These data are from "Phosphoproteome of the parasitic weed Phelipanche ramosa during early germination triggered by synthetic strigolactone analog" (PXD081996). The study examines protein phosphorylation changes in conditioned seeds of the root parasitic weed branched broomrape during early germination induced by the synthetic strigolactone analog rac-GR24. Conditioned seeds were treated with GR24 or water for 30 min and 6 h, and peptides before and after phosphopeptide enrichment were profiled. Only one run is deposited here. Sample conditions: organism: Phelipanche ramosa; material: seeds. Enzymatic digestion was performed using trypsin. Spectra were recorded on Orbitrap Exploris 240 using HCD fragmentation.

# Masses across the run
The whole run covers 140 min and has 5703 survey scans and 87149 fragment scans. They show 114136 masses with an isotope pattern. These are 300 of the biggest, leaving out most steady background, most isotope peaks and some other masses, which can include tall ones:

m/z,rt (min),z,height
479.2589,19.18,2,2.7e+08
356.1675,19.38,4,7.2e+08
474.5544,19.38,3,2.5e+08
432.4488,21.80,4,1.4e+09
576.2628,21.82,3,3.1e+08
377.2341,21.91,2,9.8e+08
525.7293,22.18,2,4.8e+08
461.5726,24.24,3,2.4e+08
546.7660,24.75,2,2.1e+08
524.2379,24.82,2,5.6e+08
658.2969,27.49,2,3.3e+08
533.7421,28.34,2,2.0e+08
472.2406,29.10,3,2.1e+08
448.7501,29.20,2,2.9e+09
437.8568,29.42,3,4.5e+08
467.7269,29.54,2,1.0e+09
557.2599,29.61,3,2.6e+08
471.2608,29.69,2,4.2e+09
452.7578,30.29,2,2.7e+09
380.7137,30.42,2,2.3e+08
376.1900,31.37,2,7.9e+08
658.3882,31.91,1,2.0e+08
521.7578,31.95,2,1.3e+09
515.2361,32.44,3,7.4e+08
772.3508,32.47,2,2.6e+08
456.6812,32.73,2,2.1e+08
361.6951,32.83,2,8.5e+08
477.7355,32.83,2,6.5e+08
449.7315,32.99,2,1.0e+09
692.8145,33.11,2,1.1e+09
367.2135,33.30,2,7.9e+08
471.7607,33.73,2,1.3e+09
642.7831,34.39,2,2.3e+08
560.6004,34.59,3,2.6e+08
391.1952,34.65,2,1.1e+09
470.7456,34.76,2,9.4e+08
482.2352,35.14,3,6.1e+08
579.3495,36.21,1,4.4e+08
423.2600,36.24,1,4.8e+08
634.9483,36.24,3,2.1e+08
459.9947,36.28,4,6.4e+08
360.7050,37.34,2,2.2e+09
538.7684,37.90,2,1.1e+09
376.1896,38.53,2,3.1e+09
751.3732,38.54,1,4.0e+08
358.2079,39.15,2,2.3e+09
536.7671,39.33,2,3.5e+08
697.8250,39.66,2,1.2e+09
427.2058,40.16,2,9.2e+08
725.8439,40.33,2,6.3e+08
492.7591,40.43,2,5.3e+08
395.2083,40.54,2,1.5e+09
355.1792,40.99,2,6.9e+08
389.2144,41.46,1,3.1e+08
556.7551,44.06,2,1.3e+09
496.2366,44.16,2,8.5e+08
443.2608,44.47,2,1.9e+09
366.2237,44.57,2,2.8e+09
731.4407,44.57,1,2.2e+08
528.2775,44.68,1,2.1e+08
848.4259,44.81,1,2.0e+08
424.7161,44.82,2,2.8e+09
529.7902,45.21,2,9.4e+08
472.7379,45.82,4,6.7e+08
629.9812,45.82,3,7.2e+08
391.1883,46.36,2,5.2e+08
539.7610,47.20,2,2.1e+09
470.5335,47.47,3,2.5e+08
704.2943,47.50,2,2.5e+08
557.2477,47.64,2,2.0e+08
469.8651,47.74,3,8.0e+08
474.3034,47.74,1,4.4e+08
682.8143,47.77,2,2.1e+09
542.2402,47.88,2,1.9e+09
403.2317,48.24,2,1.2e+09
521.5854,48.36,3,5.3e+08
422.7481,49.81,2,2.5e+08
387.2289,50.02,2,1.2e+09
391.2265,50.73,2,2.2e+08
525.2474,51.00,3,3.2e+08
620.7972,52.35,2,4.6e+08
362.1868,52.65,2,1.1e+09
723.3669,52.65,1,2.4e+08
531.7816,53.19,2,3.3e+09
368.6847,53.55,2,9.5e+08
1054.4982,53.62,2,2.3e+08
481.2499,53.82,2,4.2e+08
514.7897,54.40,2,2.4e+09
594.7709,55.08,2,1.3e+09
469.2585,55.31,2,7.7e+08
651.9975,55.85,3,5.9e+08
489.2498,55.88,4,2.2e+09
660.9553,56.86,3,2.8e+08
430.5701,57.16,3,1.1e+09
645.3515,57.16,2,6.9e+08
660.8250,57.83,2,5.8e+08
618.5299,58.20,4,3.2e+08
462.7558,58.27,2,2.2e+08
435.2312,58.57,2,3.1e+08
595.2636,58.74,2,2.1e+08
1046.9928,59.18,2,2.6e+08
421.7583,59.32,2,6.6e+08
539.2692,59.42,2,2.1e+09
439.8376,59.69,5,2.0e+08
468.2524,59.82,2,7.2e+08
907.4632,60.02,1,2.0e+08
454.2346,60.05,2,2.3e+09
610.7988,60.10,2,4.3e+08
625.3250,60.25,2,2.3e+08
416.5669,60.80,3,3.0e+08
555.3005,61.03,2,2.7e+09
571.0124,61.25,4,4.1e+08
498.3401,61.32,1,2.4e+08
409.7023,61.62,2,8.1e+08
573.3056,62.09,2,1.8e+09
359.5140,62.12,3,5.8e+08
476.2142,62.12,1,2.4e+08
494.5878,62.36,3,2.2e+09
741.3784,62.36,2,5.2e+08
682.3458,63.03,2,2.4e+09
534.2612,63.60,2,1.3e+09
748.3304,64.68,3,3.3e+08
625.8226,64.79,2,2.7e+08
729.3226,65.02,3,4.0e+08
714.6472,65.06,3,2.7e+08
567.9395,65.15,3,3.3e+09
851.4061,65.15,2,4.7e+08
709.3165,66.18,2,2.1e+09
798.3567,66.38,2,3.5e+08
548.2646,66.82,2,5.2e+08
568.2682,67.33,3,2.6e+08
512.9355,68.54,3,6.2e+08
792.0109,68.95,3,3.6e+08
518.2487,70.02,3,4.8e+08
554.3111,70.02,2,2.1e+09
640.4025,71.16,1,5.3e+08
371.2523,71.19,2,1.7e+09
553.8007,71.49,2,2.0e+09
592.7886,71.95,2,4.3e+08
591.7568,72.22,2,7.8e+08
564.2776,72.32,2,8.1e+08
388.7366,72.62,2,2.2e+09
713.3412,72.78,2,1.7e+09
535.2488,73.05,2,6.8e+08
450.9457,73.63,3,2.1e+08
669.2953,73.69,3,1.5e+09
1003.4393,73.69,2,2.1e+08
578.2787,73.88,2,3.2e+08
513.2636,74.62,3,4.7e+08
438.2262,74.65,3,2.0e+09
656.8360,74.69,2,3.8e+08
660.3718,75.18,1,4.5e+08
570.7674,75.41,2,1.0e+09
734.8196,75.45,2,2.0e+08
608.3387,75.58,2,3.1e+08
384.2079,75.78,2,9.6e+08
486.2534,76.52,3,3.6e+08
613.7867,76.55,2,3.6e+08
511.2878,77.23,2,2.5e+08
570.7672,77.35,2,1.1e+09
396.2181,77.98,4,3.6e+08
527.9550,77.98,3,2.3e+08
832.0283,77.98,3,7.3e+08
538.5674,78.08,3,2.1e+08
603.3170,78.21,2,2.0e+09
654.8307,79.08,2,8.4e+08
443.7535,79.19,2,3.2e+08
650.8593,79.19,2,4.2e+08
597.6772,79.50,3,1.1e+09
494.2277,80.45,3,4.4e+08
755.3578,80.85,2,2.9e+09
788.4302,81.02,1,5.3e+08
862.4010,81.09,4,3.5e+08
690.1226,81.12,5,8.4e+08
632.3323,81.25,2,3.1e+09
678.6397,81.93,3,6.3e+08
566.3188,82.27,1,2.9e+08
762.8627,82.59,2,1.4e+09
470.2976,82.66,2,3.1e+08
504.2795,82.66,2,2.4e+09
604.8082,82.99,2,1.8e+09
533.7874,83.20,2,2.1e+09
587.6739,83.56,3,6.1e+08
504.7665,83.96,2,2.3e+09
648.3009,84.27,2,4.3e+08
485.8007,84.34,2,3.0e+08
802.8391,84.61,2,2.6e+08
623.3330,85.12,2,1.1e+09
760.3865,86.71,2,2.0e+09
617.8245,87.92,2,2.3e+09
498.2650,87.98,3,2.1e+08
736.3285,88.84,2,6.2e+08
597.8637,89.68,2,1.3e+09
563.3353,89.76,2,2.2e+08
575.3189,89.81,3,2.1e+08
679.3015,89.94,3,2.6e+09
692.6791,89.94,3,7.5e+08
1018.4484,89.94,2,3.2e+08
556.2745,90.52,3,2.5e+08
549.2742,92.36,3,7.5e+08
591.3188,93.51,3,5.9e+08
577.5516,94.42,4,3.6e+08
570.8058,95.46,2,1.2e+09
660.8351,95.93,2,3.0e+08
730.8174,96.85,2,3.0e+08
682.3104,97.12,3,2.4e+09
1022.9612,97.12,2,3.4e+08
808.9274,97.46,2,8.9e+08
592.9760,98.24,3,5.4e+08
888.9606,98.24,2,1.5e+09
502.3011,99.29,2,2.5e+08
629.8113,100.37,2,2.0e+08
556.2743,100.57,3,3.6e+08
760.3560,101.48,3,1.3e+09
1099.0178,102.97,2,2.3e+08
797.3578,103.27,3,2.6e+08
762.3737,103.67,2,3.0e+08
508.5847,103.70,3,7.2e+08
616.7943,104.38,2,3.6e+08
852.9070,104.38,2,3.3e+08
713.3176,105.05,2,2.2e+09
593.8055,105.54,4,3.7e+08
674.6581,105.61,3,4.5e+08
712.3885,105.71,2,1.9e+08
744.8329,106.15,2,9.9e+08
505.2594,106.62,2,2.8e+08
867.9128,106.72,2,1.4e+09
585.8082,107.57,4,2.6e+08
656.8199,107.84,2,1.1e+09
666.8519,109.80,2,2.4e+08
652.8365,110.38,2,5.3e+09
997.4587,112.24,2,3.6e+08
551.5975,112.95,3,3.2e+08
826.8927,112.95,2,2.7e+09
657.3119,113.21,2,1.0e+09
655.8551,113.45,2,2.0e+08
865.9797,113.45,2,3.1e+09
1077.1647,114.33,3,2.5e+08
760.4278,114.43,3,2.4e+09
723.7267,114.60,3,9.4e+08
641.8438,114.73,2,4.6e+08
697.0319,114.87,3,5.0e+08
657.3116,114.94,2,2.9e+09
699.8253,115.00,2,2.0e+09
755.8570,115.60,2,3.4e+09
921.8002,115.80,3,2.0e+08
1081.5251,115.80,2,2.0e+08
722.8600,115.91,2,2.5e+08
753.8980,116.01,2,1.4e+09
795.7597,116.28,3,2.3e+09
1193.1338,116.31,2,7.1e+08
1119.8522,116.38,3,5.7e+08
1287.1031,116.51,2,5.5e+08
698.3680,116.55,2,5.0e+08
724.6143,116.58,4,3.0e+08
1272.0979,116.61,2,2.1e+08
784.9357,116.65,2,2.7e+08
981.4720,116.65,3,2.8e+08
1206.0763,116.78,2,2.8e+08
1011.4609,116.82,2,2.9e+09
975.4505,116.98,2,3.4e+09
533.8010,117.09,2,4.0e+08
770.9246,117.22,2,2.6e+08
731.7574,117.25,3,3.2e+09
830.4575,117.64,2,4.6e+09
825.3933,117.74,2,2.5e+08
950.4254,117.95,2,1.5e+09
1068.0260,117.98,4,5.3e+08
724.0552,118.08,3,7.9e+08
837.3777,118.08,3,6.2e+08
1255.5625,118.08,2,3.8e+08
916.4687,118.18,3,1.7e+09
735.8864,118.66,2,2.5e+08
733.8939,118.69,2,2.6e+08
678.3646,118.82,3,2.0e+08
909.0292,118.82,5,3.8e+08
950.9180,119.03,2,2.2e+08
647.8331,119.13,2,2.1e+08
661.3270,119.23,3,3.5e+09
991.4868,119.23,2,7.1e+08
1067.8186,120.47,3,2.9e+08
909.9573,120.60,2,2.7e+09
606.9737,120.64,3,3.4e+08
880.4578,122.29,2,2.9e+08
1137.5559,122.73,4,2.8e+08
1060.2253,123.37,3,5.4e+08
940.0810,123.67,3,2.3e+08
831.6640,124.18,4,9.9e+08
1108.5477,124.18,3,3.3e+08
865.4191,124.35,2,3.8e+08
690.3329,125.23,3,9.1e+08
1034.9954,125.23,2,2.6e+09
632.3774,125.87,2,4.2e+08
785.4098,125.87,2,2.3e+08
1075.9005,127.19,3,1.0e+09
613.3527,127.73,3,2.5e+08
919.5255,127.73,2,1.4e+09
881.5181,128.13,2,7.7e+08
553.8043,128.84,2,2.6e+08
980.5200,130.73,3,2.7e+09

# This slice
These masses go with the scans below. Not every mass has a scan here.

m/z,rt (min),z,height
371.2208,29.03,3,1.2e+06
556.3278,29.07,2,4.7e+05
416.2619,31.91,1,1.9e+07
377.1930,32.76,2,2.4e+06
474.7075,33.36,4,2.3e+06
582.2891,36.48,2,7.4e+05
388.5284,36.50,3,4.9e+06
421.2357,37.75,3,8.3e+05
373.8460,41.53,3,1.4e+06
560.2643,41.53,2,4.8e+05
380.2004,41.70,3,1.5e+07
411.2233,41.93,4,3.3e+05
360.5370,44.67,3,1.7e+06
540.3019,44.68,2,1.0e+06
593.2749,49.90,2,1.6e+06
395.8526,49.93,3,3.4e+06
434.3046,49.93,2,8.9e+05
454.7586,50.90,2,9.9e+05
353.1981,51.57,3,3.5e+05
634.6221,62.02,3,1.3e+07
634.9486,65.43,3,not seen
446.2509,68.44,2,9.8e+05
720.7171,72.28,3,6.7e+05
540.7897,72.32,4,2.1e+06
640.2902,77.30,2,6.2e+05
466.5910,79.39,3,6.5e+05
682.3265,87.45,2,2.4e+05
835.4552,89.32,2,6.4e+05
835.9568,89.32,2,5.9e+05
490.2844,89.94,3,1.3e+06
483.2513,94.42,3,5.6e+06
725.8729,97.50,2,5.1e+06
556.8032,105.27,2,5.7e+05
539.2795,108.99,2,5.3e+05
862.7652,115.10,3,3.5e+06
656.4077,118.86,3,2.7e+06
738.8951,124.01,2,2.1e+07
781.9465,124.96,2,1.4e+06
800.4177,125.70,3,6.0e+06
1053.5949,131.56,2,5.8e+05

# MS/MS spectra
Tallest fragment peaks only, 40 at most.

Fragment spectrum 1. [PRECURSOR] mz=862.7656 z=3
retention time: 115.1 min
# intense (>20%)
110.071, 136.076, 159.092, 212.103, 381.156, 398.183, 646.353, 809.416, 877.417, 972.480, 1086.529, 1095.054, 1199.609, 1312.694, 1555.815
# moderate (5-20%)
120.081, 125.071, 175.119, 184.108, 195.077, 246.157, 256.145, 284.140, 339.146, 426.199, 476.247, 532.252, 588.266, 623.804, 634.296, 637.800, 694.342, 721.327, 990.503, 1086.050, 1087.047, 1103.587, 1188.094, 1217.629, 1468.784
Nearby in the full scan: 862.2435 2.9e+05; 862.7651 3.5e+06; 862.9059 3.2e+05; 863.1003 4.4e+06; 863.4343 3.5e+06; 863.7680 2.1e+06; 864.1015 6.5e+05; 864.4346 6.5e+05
Possible sequences:
* NPWPNVDAHSGVLLNYYGLTEAR (prob. 0.99)
Explained peaks:
110.071,imm(H)
136.076,imm(Y)
159.092,imm(W)
175.119,y1
184.108,a2
195.077,b2-NH3
212.103,b2
246.157,y2
256.145,internal-PW-CO
284.140,internal-PW
381.156,b3-NH3
398.183,b3
426.199,internal-PNVD
476.247,y4
588.266,b11²⁺
634.296,internal-PNVDAH
637.800,b12²⁺
646.353,y6
694.342,b13²⁺
809.416,y7
972.480,y8
1086.050,y20-H2O²⁺
1086.529,y9
1095.054,y20²⁺
1188.094,y21²⁺
1199.609,y10
1312.694,y11
1468.784,y13
1555.815,y14

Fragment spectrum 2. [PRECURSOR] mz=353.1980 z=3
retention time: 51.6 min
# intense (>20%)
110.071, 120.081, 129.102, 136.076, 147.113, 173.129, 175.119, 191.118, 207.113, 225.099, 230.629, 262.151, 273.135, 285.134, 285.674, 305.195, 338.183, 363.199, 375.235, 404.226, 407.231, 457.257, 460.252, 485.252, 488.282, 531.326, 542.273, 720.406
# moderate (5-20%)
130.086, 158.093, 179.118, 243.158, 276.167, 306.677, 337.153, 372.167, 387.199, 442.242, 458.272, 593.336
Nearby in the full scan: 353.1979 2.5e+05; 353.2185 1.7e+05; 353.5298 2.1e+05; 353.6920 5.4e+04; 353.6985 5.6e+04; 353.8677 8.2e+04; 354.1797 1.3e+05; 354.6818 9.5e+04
Possible sequences:
* ISHFLPTSR (prob. 0.99)
Explained peaks:
110.071,imm(H)
120.081,imm(F)
158.093,y1-NH3
173.129,a2
175.119,y1
225.099,internal-SH
230.629,y4²⁺
262.151,y2
285.134,internal-HF
338.183,b3
363.199,y3
372.167,internal-SHF
442.242,b8²⁺
457.257,a4
460.252,y4
485.252,b4
720.406,y6

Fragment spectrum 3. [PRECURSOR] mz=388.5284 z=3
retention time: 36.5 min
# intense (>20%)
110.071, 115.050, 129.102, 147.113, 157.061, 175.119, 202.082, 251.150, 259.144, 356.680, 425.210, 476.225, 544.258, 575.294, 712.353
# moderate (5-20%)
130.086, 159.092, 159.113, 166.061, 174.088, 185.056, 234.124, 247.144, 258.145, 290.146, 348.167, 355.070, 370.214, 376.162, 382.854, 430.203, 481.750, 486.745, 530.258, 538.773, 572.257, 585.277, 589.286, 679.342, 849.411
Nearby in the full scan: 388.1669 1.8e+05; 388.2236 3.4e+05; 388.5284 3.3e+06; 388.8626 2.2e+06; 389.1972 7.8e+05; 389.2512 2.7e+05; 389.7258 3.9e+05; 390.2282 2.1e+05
Possible sequences:
* SNLHHVWDR (prob. 0.99)
Explained peaks:
110.071,imm(H)
159.092,imm(W)
174.088,a2
175.119,y1
185.056,b2-NH3
202.082,b2
251.150,internal-LH
290.146,y2
348.167,y5-NH3²⁺
356.680,y5²⁺
382.854,p-NH3³⁺
425.210,y6²⁺
476.225,y3
481.750,y7²⁺
530.258,y8-NH3²⁺
538.773,y8²⁺
572.257,b5-NH3
575.294,y4
589.286,b5
712.353,y5
849.411,y6

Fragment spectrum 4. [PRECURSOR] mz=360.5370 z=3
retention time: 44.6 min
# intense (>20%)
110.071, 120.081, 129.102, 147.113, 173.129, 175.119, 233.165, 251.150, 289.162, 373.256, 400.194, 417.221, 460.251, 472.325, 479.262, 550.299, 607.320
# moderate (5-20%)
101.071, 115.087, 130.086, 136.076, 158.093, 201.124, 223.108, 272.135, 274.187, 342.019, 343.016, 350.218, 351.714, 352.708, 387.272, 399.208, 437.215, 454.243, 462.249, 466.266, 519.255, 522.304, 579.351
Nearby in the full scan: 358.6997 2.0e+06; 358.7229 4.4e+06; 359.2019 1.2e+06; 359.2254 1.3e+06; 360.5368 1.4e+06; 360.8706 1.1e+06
Possible sequences:
* LHVEALQNR (prob. 0.99)
Explained peaks:
101.071,imm(Q)
110.071,imm(H)
158.093,y1-NH3
175.119,y1
251.150,b2
272.135,y2-NH3
289.162,y2
350.218,b3
399.208,y3-H2O
400.194,y3-NH3
417.221,y3
437.215,internal-HVEA
479.262,b4
522.304,a5
550.299,b5

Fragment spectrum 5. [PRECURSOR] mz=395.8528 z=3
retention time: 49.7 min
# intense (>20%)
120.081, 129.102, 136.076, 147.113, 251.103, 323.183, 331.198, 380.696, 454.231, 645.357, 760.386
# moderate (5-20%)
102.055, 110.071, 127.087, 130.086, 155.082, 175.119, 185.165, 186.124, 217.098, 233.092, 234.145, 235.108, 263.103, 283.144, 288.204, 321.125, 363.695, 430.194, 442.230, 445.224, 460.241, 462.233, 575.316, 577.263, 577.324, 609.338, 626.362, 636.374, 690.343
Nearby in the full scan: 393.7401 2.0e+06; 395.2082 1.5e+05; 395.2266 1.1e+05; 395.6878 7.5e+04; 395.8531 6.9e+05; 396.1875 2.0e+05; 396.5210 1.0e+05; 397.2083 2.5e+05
Possible sequences:
* DYFDGKEPSK (prob. 0.99)
Explained peaks:
102.055,imm(E)
120.081,imm(F)
129.102,y1-H2O
130.086,y1-NH3
136.076,imm(Y)
147.113,y1
186.124,internal-GK
234.145,y2
235.108,internal-FD-CO
251.103,a2
263.103,internal-FD
323.183,y6²⁺
331.198,y3
380.696,y7²⁺
430.194,internal-DGKE
442.230,y4-H2O
445.224,y8-H2O²⁺
454.231,y8²⁺
460.241,y4
645.357,y6
760.386,y7

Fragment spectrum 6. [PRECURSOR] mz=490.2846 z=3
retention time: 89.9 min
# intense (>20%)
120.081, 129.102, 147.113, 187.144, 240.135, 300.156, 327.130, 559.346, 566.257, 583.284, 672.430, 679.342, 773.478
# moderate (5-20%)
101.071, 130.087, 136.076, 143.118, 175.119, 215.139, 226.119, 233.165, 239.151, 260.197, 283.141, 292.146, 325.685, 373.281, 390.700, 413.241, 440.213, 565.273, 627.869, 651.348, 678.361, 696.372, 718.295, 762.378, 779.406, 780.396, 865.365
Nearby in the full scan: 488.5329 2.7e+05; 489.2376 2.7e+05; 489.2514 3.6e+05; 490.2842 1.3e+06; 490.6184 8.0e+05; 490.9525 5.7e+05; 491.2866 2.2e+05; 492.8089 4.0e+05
Possible sequences:
* QKPGGDITLGELLK (prob. 0.99)
Explained peaks:
101.071,a1
120.081,b2-H2O²⁺
129.102,y1-H2O
130.087,y1-NH3
147.113,y1
187.144,y3²⁺
215.139,internal-IT
226.119,b5-NH3²⁺
239.151,b2-H2O
240.135,b2-NH3
260.197,y2
283.141,b6-H2O²⁺
292.146,b6²⁺
300.156,internal-LGE
327.130,internal-PGGD
373.281,y3
390.700,b8-NH3²⁺
413.241,internal-LGEL
440.213,internal-PGGDI
559.346,y5
565.273,b6-H2O
566.257,b6-NH3
583.284,b6
672.430,y6
678.361,b7-H2O
679.342,b7-NH3
696.372,b7
773.478,y7
779.406,b8-H2O
780.396,b8-NH3

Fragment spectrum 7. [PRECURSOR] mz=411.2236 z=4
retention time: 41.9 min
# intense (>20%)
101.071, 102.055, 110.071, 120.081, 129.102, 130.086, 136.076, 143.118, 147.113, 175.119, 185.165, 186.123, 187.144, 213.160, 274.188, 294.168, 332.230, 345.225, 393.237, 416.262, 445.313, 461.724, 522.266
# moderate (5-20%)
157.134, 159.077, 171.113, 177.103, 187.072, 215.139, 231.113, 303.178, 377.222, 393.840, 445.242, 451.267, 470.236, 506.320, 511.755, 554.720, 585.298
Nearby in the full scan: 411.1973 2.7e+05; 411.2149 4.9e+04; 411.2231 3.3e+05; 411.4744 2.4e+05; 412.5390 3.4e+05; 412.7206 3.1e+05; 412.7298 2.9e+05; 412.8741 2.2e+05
Possible sequences:
* RHVIGEDDQFIGKK (prob. 0.95)
Explained peaks:
101.071,imm(Q)
102.055,imm(E)
110.071,imm(H)
120.081,imm(F)
129.102,y1-H2O
130.086,y1-NH3
147.113,y1
294.168,b2
332.230,y3
393.237,b3
445.313,y4
461.724,b8²⁺
506.320,b4

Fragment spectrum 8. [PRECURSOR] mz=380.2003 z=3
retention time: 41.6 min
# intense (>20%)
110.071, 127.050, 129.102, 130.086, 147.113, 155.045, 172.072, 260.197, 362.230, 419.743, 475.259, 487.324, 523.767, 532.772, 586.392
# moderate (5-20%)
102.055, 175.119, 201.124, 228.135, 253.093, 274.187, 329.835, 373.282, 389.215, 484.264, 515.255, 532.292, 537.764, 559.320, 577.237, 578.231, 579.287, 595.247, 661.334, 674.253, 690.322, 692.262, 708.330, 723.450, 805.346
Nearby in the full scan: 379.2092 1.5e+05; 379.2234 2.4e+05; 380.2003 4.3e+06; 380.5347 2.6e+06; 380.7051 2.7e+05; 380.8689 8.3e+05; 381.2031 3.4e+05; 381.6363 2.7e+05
Possible sequences:
* GNEDHVNLIK (prob. 0.75)
Explained peaks:
102.055,imm(E)
110.071,imm(H)
129.102,y1-H2O
130.086,y1-NH3
147.113,y1
155.045,b2-NH3
172.072,b2
228.135,internal-NL
253.093,internal-DH
260.197,y2
362.230,y6²⁺
373.282,y3
419.743,y7²⁺
475.259,y8-H2O²⁺
484.264,y8²⁺
487.324,y4
532.772,y9-NH3²⁺
586.392,y5
723.450,y6

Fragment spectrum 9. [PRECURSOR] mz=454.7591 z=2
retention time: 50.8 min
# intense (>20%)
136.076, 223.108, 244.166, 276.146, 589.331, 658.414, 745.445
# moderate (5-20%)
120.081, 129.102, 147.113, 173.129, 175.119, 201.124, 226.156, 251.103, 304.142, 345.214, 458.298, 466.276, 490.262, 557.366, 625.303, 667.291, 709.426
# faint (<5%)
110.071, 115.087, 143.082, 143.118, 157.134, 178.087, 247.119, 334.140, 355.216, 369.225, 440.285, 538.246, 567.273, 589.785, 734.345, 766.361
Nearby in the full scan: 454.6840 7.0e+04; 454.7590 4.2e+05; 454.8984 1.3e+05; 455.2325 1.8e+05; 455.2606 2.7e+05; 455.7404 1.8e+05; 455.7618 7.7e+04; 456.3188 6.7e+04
Possible sequences:
* YSTVITPK (prob. 0.99)
Explained peaks:
129.102,y1-H2O
136.076,imm(Y)
147.113,y1
173.129,internal-TV-CO
201.124,internal-TV
223.108,a2
226.156,y2-H2O
244.166,y2
251.103,b2
334.140,b3-H2O
345.214,y3
440.285,y4-H2O
458.298,y4
557.366,y5
658.414,y6
745.445,y7

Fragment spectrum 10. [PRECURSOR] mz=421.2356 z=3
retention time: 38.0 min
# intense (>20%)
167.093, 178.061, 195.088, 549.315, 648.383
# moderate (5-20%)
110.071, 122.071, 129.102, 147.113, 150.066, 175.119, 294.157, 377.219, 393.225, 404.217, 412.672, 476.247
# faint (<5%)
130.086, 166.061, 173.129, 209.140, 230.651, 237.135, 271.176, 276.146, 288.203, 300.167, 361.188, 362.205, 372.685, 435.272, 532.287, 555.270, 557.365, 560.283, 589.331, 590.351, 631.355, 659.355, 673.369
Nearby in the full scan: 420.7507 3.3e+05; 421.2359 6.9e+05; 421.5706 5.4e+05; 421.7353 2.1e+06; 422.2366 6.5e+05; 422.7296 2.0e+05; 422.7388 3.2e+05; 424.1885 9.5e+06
Possible sequences:
* KM[Oxidation]VINALNSGAK (prob. 0.90)
Explained peaks:
129.102,y1-H2O
130.086,y1-NH3
147.113,y1
362.205,y4
476.247,y5
589.331,y6
631.355,p²⁺
673.369,b6

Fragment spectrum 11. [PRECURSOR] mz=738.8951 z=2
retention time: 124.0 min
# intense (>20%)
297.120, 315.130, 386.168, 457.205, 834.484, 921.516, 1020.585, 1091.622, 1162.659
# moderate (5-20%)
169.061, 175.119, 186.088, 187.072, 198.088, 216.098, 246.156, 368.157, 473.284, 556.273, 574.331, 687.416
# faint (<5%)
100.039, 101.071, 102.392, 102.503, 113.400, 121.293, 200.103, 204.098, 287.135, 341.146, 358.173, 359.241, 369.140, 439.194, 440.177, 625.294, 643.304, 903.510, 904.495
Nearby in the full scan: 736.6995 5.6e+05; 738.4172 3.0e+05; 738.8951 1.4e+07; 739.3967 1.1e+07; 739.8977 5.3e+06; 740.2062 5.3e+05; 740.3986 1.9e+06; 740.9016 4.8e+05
Possible sequences:
* [Acetyl]-GSQAAVSFLTNIAR (prob. 0.99)
Explained peaks:
100.039,b1
101.071,imm(Q)
169.061,b2-H2O
175.119,y1
187.072,b2
198.088,internal-SQ-H2O
200.103,internal-QA
216.098,internal-SQ
246.156,y2
287.135,a3
297.120,b3-H2O
315.130,b3
358.173,a4
359.241,y3
368.157,b4-H2O
369.140,b4-NH3
386.168,b4
439.194,b5-H2O
440.177,b5-NH3
457.205,b5
473.284,y4
556.273,b6
574.331,y5
625.294,b7-H2O
643.304,b7
687.416,y6
834.484,y7
903.510,y8-H2O
904.495,y8-NH3
921.516,y8
1020.585,y9
1091.622,y10
1162.659,y11

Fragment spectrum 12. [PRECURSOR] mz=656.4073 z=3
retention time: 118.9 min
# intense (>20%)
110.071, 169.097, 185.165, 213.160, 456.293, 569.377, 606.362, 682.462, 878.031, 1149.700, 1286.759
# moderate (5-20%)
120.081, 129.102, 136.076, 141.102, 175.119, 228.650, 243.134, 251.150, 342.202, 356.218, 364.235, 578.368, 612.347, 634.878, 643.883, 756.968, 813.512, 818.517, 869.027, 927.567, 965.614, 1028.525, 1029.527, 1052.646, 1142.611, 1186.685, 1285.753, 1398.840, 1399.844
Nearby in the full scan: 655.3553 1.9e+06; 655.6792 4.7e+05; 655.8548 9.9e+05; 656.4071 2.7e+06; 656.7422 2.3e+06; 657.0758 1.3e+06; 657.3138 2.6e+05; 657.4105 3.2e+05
Possible sequences:
* LVELLLHPSPSVLIPALR (prob. 0.99)
Explained peaks:
110.071,imm(H)
141.102,internal-PA-CO
169.097,internal-PA
175.119,y1
185.165,a2
213.160,b2
228.650,y4²⁺
243.134,internal-EL
251.150,internal-LH
342.202,b3
356.218,internal-ELL
364.235,internal-LLH
456.293,y4
569.377,y5
634.878,y12-H2O²⁺
643.883,y12²⁺
682.462,y6
756.968,y14²⁺
813.512,y15²⁺
818.517,b7
869.027,y16-H2O²⁺
878.031,y16²⁺
927.567,y17²⁺
965.614,y9
1052.646,y10
1149.700,y11
1186.685,b11
1285.753,b12
1286.759,y12
1398.840,b13
1399.844,y13

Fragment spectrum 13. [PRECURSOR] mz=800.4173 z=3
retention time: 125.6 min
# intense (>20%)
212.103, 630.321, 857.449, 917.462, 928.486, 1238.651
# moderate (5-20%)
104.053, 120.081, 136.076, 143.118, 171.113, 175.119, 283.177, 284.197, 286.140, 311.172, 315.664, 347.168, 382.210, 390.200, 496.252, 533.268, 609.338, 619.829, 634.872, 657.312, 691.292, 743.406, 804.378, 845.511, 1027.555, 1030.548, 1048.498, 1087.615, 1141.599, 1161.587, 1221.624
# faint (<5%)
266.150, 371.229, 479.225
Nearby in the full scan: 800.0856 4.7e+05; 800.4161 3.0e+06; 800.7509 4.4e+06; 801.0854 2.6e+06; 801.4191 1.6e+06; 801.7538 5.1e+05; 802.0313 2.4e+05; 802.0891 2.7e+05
Possible sequences:
* LGDIEEFILMPNVANLPN[Deamidated]VGDK (prob. 0.85)
Explained peaks:
104.053,imm(M)
120.081,imm(F)
143.118,a2
171.113,b2
212.103,internal-PN
286.140,b3
311.172,internal-PNV
315.664,y6²⁺
382.210,internal-PNVA
533.268,y5
609.338,internal-PNVANL
619.829,y12²⁺
630.321,y6
657.312,b6
743.406,y7
804.378,b7
857.449,y8
917.462,b8
928.486,y9
1027.555,y10
1030.548,b9
1141.599,y11
1161.587,b10
1221.624,y12-NH3
1238.651,y12

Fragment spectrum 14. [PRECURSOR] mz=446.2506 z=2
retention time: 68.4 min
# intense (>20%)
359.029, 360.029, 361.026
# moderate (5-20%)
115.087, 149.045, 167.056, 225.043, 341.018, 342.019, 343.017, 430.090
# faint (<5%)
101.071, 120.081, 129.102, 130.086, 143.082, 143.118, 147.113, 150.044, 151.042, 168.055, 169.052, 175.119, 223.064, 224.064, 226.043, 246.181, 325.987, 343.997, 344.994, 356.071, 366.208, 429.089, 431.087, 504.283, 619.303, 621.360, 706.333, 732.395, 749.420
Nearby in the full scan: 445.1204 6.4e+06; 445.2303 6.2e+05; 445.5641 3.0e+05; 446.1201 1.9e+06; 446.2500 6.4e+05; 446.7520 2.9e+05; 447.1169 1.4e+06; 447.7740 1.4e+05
Possible sequences:
* AAQFDLVK (prob. 0.90)
Explained peaks:
101.071,imm(Q)
115.087,a2
120.081,imm(F)
129.102,y1-H2O
130.086,y1-NH3
143.082,b2
147.113,y1
246.181,y2
366.208,y6-H2O²⁺
621.360,y5
732.395,y6-NH3
749.420,y6

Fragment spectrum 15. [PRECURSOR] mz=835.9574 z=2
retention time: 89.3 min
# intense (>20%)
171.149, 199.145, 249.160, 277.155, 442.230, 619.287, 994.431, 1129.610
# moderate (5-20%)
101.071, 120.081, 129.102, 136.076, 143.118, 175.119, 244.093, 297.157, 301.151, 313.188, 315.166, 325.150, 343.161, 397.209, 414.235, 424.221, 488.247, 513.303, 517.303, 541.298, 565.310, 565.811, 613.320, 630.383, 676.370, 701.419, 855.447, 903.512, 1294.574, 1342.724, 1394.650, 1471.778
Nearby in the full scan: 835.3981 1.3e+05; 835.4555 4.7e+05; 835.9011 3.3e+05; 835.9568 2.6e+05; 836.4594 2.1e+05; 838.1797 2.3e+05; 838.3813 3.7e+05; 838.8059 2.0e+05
Possible sequences:
* VVEGGVPETTALLEQK as its M+1 isotope (prob. 0.99)
Explained peaks:
101.071,imm(Q)
129.102,y1-H2O
171.149,a2
199.145,b2
244.093,internal-EGG
343.161,internal-VEGG
414.235,a5
424.221,b5-H2O
442.230,b5
513.303,a6
517.303,y4
541.298,b6
565.310,y10²⁺
565.811,y10²⁺ isotope
613.320,internal-PETTAL
630.383,y5
701.419,y6
903.512,y8
1129.610,y10
1342.724,y13
1471.778,y14

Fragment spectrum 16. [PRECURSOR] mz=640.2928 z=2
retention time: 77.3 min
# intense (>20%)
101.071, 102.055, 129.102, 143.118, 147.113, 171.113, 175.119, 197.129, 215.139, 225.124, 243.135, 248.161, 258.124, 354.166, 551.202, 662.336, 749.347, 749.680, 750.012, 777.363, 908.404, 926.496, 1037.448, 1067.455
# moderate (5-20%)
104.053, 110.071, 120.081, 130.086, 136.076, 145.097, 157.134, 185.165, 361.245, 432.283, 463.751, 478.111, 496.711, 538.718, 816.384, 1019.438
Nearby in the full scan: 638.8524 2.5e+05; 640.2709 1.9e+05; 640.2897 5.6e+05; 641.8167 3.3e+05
Possible sequences:
* ELEMDDDALTK (prob. 0.99)
Explained peaks:
102.055,a1
104.053,imm(M)
129.102,y1-H2O
130.086,y1-NH3
147.113,y1
215.139,a2
225.124,b2-H2O
243.135,b2
248.161,y2
354.166,b3-H2O
361.245,y3
432.283,y4
662.336,y6
777.363,y7
908.404,y8
1019.438,y9-H2O
1037.448,y9

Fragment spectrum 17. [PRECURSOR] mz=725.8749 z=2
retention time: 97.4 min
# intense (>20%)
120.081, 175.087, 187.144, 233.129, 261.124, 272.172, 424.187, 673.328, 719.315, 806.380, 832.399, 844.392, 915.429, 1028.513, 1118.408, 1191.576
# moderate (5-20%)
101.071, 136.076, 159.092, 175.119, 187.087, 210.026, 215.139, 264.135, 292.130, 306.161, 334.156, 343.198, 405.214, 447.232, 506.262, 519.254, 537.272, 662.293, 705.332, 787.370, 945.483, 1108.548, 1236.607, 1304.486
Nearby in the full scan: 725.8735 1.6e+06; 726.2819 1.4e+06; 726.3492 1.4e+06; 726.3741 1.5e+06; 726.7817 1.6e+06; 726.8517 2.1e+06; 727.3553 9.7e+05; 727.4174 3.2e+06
Possible sequences:
* TIQYLIGSGMDPR (prob. 0.99)
Explained peaks:
101.071,imm(Q)
136.076,imm(Y)
175.119,y1
187.144,a2
215.139,b2
272.172,y2
343.198,b3
405.214,internal-IQY
506.262,b4
662.293,y6
719.315,y7
832.399,y8
945.483,y9
1108.548,y10
1236.607,y11

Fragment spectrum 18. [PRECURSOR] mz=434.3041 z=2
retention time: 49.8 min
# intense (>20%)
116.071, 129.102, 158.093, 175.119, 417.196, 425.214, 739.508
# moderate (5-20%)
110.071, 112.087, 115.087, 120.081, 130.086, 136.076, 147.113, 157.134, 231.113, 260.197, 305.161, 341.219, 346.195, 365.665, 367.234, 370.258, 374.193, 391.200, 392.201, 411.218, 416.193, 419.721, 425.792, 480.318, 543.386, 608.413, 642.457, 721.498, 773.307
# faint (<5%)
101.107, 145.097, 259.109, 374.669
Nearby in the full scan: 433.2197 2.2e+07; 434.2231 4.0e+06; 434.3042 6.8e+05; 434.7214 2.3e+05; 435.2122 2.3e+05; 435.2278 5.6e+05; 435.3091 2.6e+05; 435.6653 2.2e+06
Possible sequences:
* KPVK[Acetyl]LLK (prob. 0.85)
Explained peaks:
101.107,a1
129.102,y1-H2O
130.086,y1-NH3
147.113,y1
260.197,y2
367.234,internal-PVK[Acetyl]
370.258,y6²⁺
425.792,p-NH3²⁺
480.318,internal-PVK[Acetyl]L
543.386,y4
608.413,b5
642.457,y5
721.498,b6
739.508,y6

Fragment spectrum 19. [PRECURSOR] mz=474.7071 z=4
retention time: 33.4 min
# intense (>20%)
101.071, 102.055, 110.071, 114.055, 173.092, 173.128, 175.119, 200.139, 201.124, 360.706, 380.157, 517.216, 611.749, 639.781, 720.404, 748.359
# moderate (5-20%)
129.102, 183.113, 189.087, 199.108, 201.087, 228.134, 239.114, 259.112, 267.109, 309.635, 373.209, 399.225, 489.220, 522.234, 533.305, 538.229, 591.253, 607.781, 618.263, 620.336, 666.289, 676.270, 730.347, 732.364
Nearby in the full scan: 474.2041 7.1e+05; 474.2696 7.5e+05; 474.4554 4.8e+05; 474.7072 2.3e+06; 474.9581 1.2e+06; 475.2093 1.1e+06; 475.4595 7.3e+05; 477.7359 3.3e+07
Possible sequences: no peptide assigned

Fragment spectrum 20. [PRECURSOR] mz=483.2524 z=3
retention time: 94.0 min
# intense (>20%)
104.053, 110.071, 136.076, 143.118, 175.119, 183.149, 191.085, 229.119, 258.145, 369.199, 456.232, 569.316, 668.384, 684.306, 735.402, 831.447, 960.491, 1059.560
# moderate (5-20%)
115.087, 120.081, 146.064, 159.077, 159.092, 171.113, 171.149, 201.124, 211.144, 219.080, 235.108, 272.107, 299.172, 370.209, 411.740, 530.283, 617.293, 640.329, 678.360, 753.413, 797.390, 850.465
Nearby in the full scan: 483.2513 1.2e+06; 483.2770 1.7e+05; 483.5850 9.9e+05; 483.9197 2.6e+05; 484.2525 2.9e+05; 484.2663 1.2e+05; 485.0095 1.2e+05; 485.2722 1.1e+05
Possible sequences:
* MSAVVEYVLSGHR (prob. 0.99)
Explained peaks:
104.053,imm(M)
110.071,imm(H)
136.076,imm(Y)
143.118,internal-AV-CO
159.077,internal-SA
171.113,internal-AV
175.119,y1
191.085,a2
201.124,internal-LS
219.080,b2
229.119,internal-VE
258.145,internal-SAV
272.107,b3-H2O
369.199,y3
456.232,y4
530.283,y9²⁺
569.316,y5
617.293,b6
668.384,y6
831.447,y7
960.491,y8
1059.560,y9

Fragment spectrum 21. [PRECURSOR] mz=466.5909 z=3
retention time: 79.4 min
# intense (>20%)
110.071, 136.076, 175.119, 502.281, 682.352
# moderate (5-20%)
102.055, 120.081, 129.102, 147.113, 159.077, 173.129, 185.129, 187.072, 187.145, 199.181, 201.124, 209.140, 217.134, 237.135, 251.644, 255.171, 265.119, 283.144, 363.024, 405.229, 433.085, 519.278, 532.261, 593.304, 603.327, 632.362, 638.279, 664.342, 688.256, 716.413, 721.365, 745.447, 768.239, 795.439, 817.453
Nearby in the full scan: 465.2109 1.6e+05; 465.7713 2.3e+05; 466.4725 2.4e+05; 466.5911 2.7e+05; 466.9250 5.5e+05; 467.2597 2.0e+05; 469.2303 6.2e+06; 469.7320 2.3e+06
Possible sequences:
* HVSLSSALTPMVR (prob. 0.50)
* HVSISSALTPMVR (prob. 0.50)
Explained peaks for the first candidate:
110.071,imm(H)
159.077,internal-SA
173.129,internal-SL-CO
175.119,y1
185.129,internal-AL
201.124,internal-SL
209.140,a2
237.135,b2
251.644,y4²⁺
405.229,y3
502.281,y4
593.304,b6-H2O
603.327,y5
664.342,b7-H2O
682.352,b7
716.413,y6
795.439,b8

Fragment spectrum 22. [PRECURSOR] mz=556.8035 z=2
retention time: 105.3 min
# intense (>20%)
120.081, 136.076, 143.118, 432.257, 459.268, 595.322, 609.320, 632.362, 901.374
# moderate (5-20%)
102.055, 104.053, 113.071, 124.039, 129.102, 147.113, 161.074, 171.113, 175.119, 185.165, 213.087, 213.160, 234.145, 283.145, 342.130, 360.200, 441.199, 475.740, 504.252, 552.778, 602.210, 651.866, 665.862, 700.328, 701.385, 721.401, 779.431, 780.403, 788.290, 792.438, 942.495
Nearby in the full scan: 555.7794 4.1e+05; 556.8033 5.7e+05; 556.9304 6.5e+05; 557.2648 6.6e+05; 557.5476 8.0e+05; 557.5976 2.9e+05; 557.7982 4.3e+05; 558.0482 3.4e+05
Possible sequences:
* GIYFADLVSK (prob. 0.50)
* GLYFADLVSK (prob. 0.50)
Explained peaks for the first candidate:
120.081,imm(F)
129.102,y1-H2O
136.076,imm(Y)
143.118,a2
147.113,y1
171.113,b2
234.145,y2
632.362,y6
779.431,y7
942.495,y8

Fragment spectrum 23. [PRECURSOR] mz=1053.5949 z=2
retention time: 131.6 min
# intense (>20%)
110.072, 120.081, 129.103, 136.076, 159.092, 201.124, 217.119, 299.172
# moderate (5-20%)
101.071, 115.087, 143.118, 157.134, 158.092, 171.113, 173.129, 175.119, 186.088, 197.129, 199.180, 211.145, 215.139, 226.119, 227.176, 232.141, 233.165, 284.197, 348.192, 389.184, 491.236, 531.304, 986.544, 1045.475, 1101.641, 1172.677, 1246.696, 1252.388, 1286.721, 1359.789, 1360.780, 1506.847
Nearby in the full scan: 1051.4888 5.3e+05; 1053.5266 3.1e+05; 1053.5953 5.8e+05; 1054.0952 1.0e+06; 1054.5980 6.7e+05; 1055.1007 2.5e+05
Possible sequences:
* NALLSTFLFLDQIVWLGR (prob. 0.99)
Explained peaks:
101.071,imm(Q)
120.081,imm(F)
143.118,internal-LG-CO
158.092,a2
159.092,imm(W)
171.113,internal-LG
173.129,internal-LS-CO
175.119,y1
186.088,b2
199.180,internal-LL-CO
201.124,internal-LS
227.176,internal-LL
232.141,y2
299.172,b3
531.304,y4
986.544,y8
1246.696,y10
1359.789,y11
1506.847,y12

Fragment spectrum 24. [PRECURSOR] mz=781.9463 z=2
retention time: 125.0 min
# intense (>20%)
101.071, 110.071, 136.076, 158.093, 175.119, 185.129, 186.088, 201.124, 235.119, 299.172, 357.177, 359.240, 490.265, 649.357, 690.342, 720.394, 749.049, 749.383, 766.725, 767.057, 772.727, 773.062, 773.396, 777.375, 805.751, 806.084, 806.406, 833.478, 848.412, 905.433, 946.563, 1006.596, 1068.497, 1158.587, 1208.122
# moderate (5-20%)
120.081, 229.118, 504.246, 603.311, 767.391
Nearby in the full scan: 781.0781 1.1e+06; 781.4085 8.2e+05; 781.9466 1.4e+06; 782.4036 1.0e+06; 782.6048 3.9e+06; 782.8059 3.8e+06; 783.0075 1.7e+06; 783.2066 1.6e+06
Possible sequences:
* DIQFLLIAPEIYK (prob. 0.99)
Explained peaks:
101.071,imm(Q)
120.081,imm(F)
136.076,imm(Y)
201.124,a2
229.118,b2
357.177,b3
504.246,b4
649.357,y5
720.394,y6
833.478,y7
946.563,y8

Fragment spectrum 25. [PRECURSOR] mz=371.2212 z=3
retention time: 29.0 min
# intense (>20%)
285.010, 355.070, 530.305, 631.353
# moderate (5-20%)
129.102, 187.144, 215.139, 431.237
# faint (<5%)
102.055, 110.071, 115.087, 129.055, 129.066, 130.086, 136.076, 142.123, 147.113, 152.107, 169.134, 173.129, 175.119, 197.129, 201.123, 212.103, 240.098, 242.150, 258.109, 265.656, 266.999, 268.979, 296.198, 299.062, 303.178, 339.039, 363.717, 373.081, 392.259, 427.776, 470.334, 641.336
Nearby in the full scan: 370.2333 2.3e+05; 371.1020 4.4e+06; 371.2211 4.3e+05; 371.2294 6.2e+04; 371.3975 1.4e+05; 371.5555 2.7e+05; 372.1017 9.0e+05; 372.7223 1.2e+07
Possible sequences:
* EQAANKPLLK (prob. 0.90)
Explained peaks:
102.055,a1
129.102,y1-H2O
130.086,y1-NH3
147.113,y1
187.144,y3²⁺
240.098,b2-H2O
258.109,b2
392.259,y7²⁺
427.776,y8²⁺
470.334,y4

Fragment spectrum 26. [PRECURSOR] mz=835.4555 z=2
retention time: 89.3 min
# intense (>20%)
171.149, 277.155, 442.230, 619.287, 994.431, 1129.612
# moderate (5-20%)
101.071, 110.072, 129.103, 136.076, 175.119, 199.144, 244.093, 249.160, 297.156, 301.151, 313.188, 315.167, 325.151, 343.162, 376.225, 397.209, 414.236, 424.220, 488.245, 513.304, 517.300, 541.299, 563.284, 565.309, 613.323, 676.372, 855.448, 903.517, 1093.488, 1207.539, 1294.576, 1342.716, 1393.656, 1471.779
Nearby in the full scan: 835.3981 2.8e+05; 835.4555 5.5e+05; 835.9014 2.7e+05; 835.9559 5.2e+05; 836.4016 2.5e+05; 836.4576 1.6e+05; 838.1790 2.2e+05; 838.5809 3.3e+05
Possible sequences:
* VVEGGVPETTALLEQK (prob. 0.90)
Explained peaks:
101.071,imm(Q)
129.103,y1-H2O
171.149,a2
199.144,b2
244.093,internal-EGG
343.162,internal-VEGG
414.236,a5
424.220,b5-H2O
442.230,b5
513.304,a6
517.300,y4
541.299,b6
565.309,y10²⁺
613.323,internal-PETTAL
903.517,y8
1129.612,y10
1342.716,y13
1471.779,y14

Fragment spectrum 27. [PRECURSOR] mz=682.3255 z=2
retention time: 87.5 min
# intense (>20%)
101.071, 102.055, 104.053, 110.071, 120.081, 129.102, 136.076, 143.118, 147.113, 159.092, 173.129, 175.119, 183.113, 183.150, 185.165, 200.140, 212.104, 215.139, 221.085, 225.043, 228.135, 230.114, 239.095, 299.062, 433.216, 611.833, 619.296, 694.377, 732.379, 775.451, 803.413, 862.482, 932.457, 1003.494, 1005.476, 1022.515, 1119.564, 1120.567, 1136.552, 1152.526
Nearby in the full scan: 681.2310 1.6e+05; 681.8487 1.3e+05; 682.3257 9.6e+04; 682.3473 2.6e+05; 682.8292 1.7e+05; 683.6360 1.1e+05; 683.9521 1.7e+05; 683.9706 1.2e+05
Possible sequences:
* ASAMAEALWSGNR (prob. 0.99)
Explained peaks:
102.055,imm(E)
104.053,imm(M)
159.092,imm(W)
175.119,y1
212.104,b3-H2O
230.114,b3
433.216,y4
619.296,y5
732.379,y6
803.413,y7
932.457,y8
1003.494,y9

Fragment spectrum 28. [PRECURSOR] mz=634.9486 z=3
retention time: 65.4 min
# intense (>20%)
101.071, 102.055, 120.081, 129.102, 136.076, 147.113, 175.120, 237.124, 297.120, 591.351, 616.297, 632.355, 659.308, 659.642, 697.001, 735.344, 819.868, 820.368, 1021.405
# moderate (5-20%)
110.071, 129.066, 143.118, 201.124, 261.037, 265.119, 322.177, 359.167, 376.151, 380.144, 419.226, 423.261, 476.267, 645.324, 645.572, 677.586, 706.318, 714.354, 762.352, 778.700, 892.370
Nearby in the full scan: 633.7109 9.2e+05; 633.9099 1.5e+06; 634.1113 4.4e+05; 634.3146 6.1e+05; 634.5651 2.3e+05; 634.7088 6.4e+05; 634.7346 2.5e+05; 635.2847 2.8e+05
Possible sequences:
* TYDLNFKEEN[Deamidated]NDGSQK (prob. 0.45)
* TYDLNFKEENN[Deamidated]DGSQK (prob. 0.40)
Explained peaks for the first candidate:
101.071,imm(Q)
102.055,imm(E)
120.081,imm(F)
129.102,y1-H2O
136.076,imm(Y)
147.113,y1
237.124,a2
265.119,b2
380.144,b3
419.226,y4
762.352,y13²⁺
819.868,y14²⁺
820.368,y14²⁺ isotope
892.370,y8
1021.405,y9

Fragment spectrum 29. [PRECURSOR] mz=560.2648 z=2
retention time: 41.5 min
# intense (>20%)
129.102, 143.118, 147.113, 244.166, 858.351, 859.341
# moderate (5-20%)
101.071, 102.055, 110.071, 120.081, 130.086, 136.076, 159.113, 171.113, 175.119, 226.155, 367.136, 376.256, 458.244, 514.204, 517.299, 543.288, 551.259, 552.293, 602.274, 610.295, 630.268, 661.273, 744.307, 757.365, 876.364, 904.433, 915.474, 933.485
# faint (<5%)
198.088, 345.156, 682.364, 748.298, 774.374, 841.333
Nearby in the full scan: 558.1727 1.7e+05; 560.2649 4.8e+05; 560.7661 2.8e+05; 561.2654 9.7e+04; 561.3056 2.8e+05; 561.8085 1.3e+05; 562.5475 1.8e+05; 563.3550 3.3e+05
Possible sequences:
* QSFFHNDPK (prob. 0.99)
Explained peaks:
101.071,a1
110.071,imm(H)
120.081,imm(F)
129.102,y1-H2O
130.086,y1-NH3
147.113,y1
198.088,b2-H2O
226.155,y2-H2O
244.166,y2
345.156,b3-H2O
367.136,internal-HND
514.204,internal-FHND
551.259,p-H2O²⁺
610.295,y5
630.268,b5-NH3
744.307,b6-NH3
757.365,y6
858.351,b7-H2O
859.341,b7-NH3
876.364,b7
904.433,y7

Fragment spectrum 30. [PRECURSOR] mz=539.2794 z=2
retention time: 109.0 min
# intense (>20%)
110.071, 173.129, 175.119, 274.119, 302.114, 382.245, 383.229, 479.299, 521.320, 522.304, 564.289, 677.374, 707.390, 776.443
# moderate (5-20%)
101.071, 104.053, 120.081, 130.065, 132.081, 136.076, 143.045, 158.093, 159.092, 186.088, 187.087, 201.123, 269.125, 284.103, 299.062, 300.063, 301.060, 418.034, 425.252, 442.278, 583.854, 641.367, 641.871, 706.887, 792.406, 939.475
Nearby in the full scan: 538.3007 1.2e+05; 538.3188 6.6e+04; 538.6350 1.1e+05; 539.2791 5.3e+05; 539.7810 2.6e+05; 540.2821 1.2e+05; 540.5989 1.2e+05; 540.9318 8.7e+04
Possible sequences:
* DWVLNQFR (prob. 0.98)
Explained peaks:
101.071,imm(Q)
120.081,imm(F)
158.093,y1-NH3
159.092,imm(W)
175.119,y1
274.119,a2
284.103,b2-H2O
302.114,b2
564.289,y4
677.374,y5
776.443,y6

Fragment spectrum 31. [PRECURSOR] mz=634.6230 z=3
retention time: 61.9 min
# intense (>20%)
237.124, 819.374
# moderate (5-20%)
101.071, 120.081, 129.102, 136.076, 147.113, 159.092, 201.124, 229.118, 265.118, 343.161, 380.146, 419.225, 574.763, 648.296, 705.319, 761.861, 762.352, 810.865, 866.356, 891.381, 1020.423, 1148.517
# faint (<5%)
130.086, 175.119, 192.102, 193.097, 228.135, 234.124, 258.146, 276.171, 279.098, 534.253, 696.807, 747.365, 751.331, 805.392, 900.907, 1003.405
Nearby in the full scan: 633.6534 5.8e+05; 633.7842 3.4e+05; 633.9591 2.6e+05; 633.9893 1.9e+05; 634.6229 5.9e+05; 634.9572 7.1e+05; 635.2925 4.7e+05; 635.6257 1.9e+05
Possible sequences:
* TYDLNFKEENNDGSQK (prob. 0.99)
Explained peaks:
101.071,imm(Q)
120.081,imm(F)
129.102,y1-H2O
130.086,y1-NH3
136.076,imm(Y)
147.113,y1
201.124,internal-DL-CO
228.135,internal-LN
229.118,internal-DL
237.124,a2
258.146,y2-NH3
265.118,b2
276.171,internal-FK
279.098,internal-YD
343.161,internal-DLN
380.146,b3
419.225,y4
534.253,y5
574.763,y10²⁺
648.296,y6
696.807,y12-NH3²⁺
705.319,y12²⁺
761.861,y13²⁺
810.865,y14-NH3²⁺
819.374,y14²⁺
891.381,y8
900.907,y15²⁺
1003.405,y9-NH3
1020.423,y9
1148.517,y10

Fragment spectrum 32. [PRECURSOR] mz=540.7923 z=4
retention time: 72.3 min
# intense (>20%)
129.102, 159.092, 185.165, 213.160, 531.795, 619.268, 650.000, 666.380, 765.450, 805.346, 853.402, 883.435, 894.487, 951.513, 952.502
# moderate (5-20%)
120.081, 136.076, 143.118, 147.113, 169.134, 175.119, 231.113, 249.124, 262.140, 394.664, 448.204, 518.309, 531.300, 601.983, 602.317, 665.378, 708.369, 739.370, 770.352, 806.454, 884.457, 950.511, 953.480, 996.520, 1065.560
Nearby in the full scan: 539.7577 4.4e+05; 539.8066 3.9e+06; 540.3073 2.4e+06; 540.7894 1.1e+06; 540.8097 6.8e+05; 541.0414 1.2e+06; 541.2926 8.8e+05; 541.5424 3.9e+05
Possible sequences:
* VTPGPGDKPMIIVNYKGEDK as its M+2 isotope (prob. 0.90)
Explained peaks:
129.102,y1-H2O
136.076,imm(Y)
147.113,y1
262.140,y2
448.204,y4
601.983,y16³⁺
602.317,y16³⁺ isotope
853.402,y7
1065.560,y9

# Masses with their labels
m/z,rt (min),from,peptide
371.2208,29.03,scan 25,EQAANKPLLK
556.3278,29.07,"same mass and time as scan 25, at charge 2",EQAANKPLLK
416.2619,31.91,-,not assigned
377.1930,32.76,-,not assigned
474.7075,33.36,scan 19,not assigned
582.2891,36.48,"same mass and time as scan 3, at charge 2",SNLHHVWDR
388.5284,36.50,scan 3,SNLHHVWDR
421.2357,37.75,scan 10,KM[Oxidation]VINALNSGAK
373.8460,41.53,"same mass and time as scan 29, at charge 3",QSFFHNDPK
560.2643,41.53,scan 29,QSFFHNDPK
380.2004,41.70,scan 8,GNEDHVNLIK (uncertain)
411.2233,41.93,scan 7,RHVIGEDDQFIGKK
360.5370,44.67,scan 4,LHVEALQNR
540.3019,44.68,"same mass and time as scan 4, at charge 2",LHVEALQNR
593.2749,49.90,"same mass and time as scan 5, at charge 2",DYFDGKEPSK
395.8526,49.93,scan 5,DYFDGKEPSK
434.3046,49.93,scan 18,KPVK[Acetyl]LLK
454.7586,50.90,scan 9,YSTVITPK
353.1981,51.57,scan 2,ISHFLPTSR
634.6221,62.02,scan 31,TYDLNFKEENNDGSQK
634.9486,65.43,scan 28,TYDLNFKEEN[Deamidated]NDGSQK (site uncertain)
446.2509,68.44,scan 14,AAQFDLVK
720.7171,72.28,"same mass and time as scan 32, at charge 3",VTPGPGDKPMIIVNYKGEDK as its M+2 isotope
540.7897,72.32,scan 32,VTPGPGDKPMIIVNYKGEDK as its M+2 isotope
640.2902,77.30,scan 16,ELEMDDDALTK
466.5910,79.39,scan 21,HVSLSSALTPMVR (I or L uncertain)
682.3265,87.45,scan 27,ASAMAEALWSGNR
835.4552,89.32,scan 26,VVEGGVPETTALLEQK
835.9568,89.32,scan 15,VVEGGVPETTALLEQK as its M+1 isotope
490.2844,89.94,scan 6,QKPGGDITLGELLK
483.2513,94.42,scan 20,MSAVVEYVLSGHR
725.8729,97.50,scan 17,TIQYLIGSGMDPR
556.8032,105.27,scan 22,GIYFADLVSK (I or L uncertain)
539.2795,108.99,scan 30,DWVLNQFR
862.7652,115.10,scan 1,NPWPNVDAHSGVLLNYYGLTEAR
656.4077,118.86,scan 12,LVELLLHPSPSVLIPALR
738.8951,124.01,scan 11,[Acetyl]-GSQAAVSFLTNIAR
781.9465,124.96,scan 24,DIQFLLIAPEIYK
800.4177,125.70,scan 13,LGDIEEFILMPNVANLPN[Deamidated]VGDK
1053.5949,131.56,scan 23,NALLSTFLFLDQIVWLGR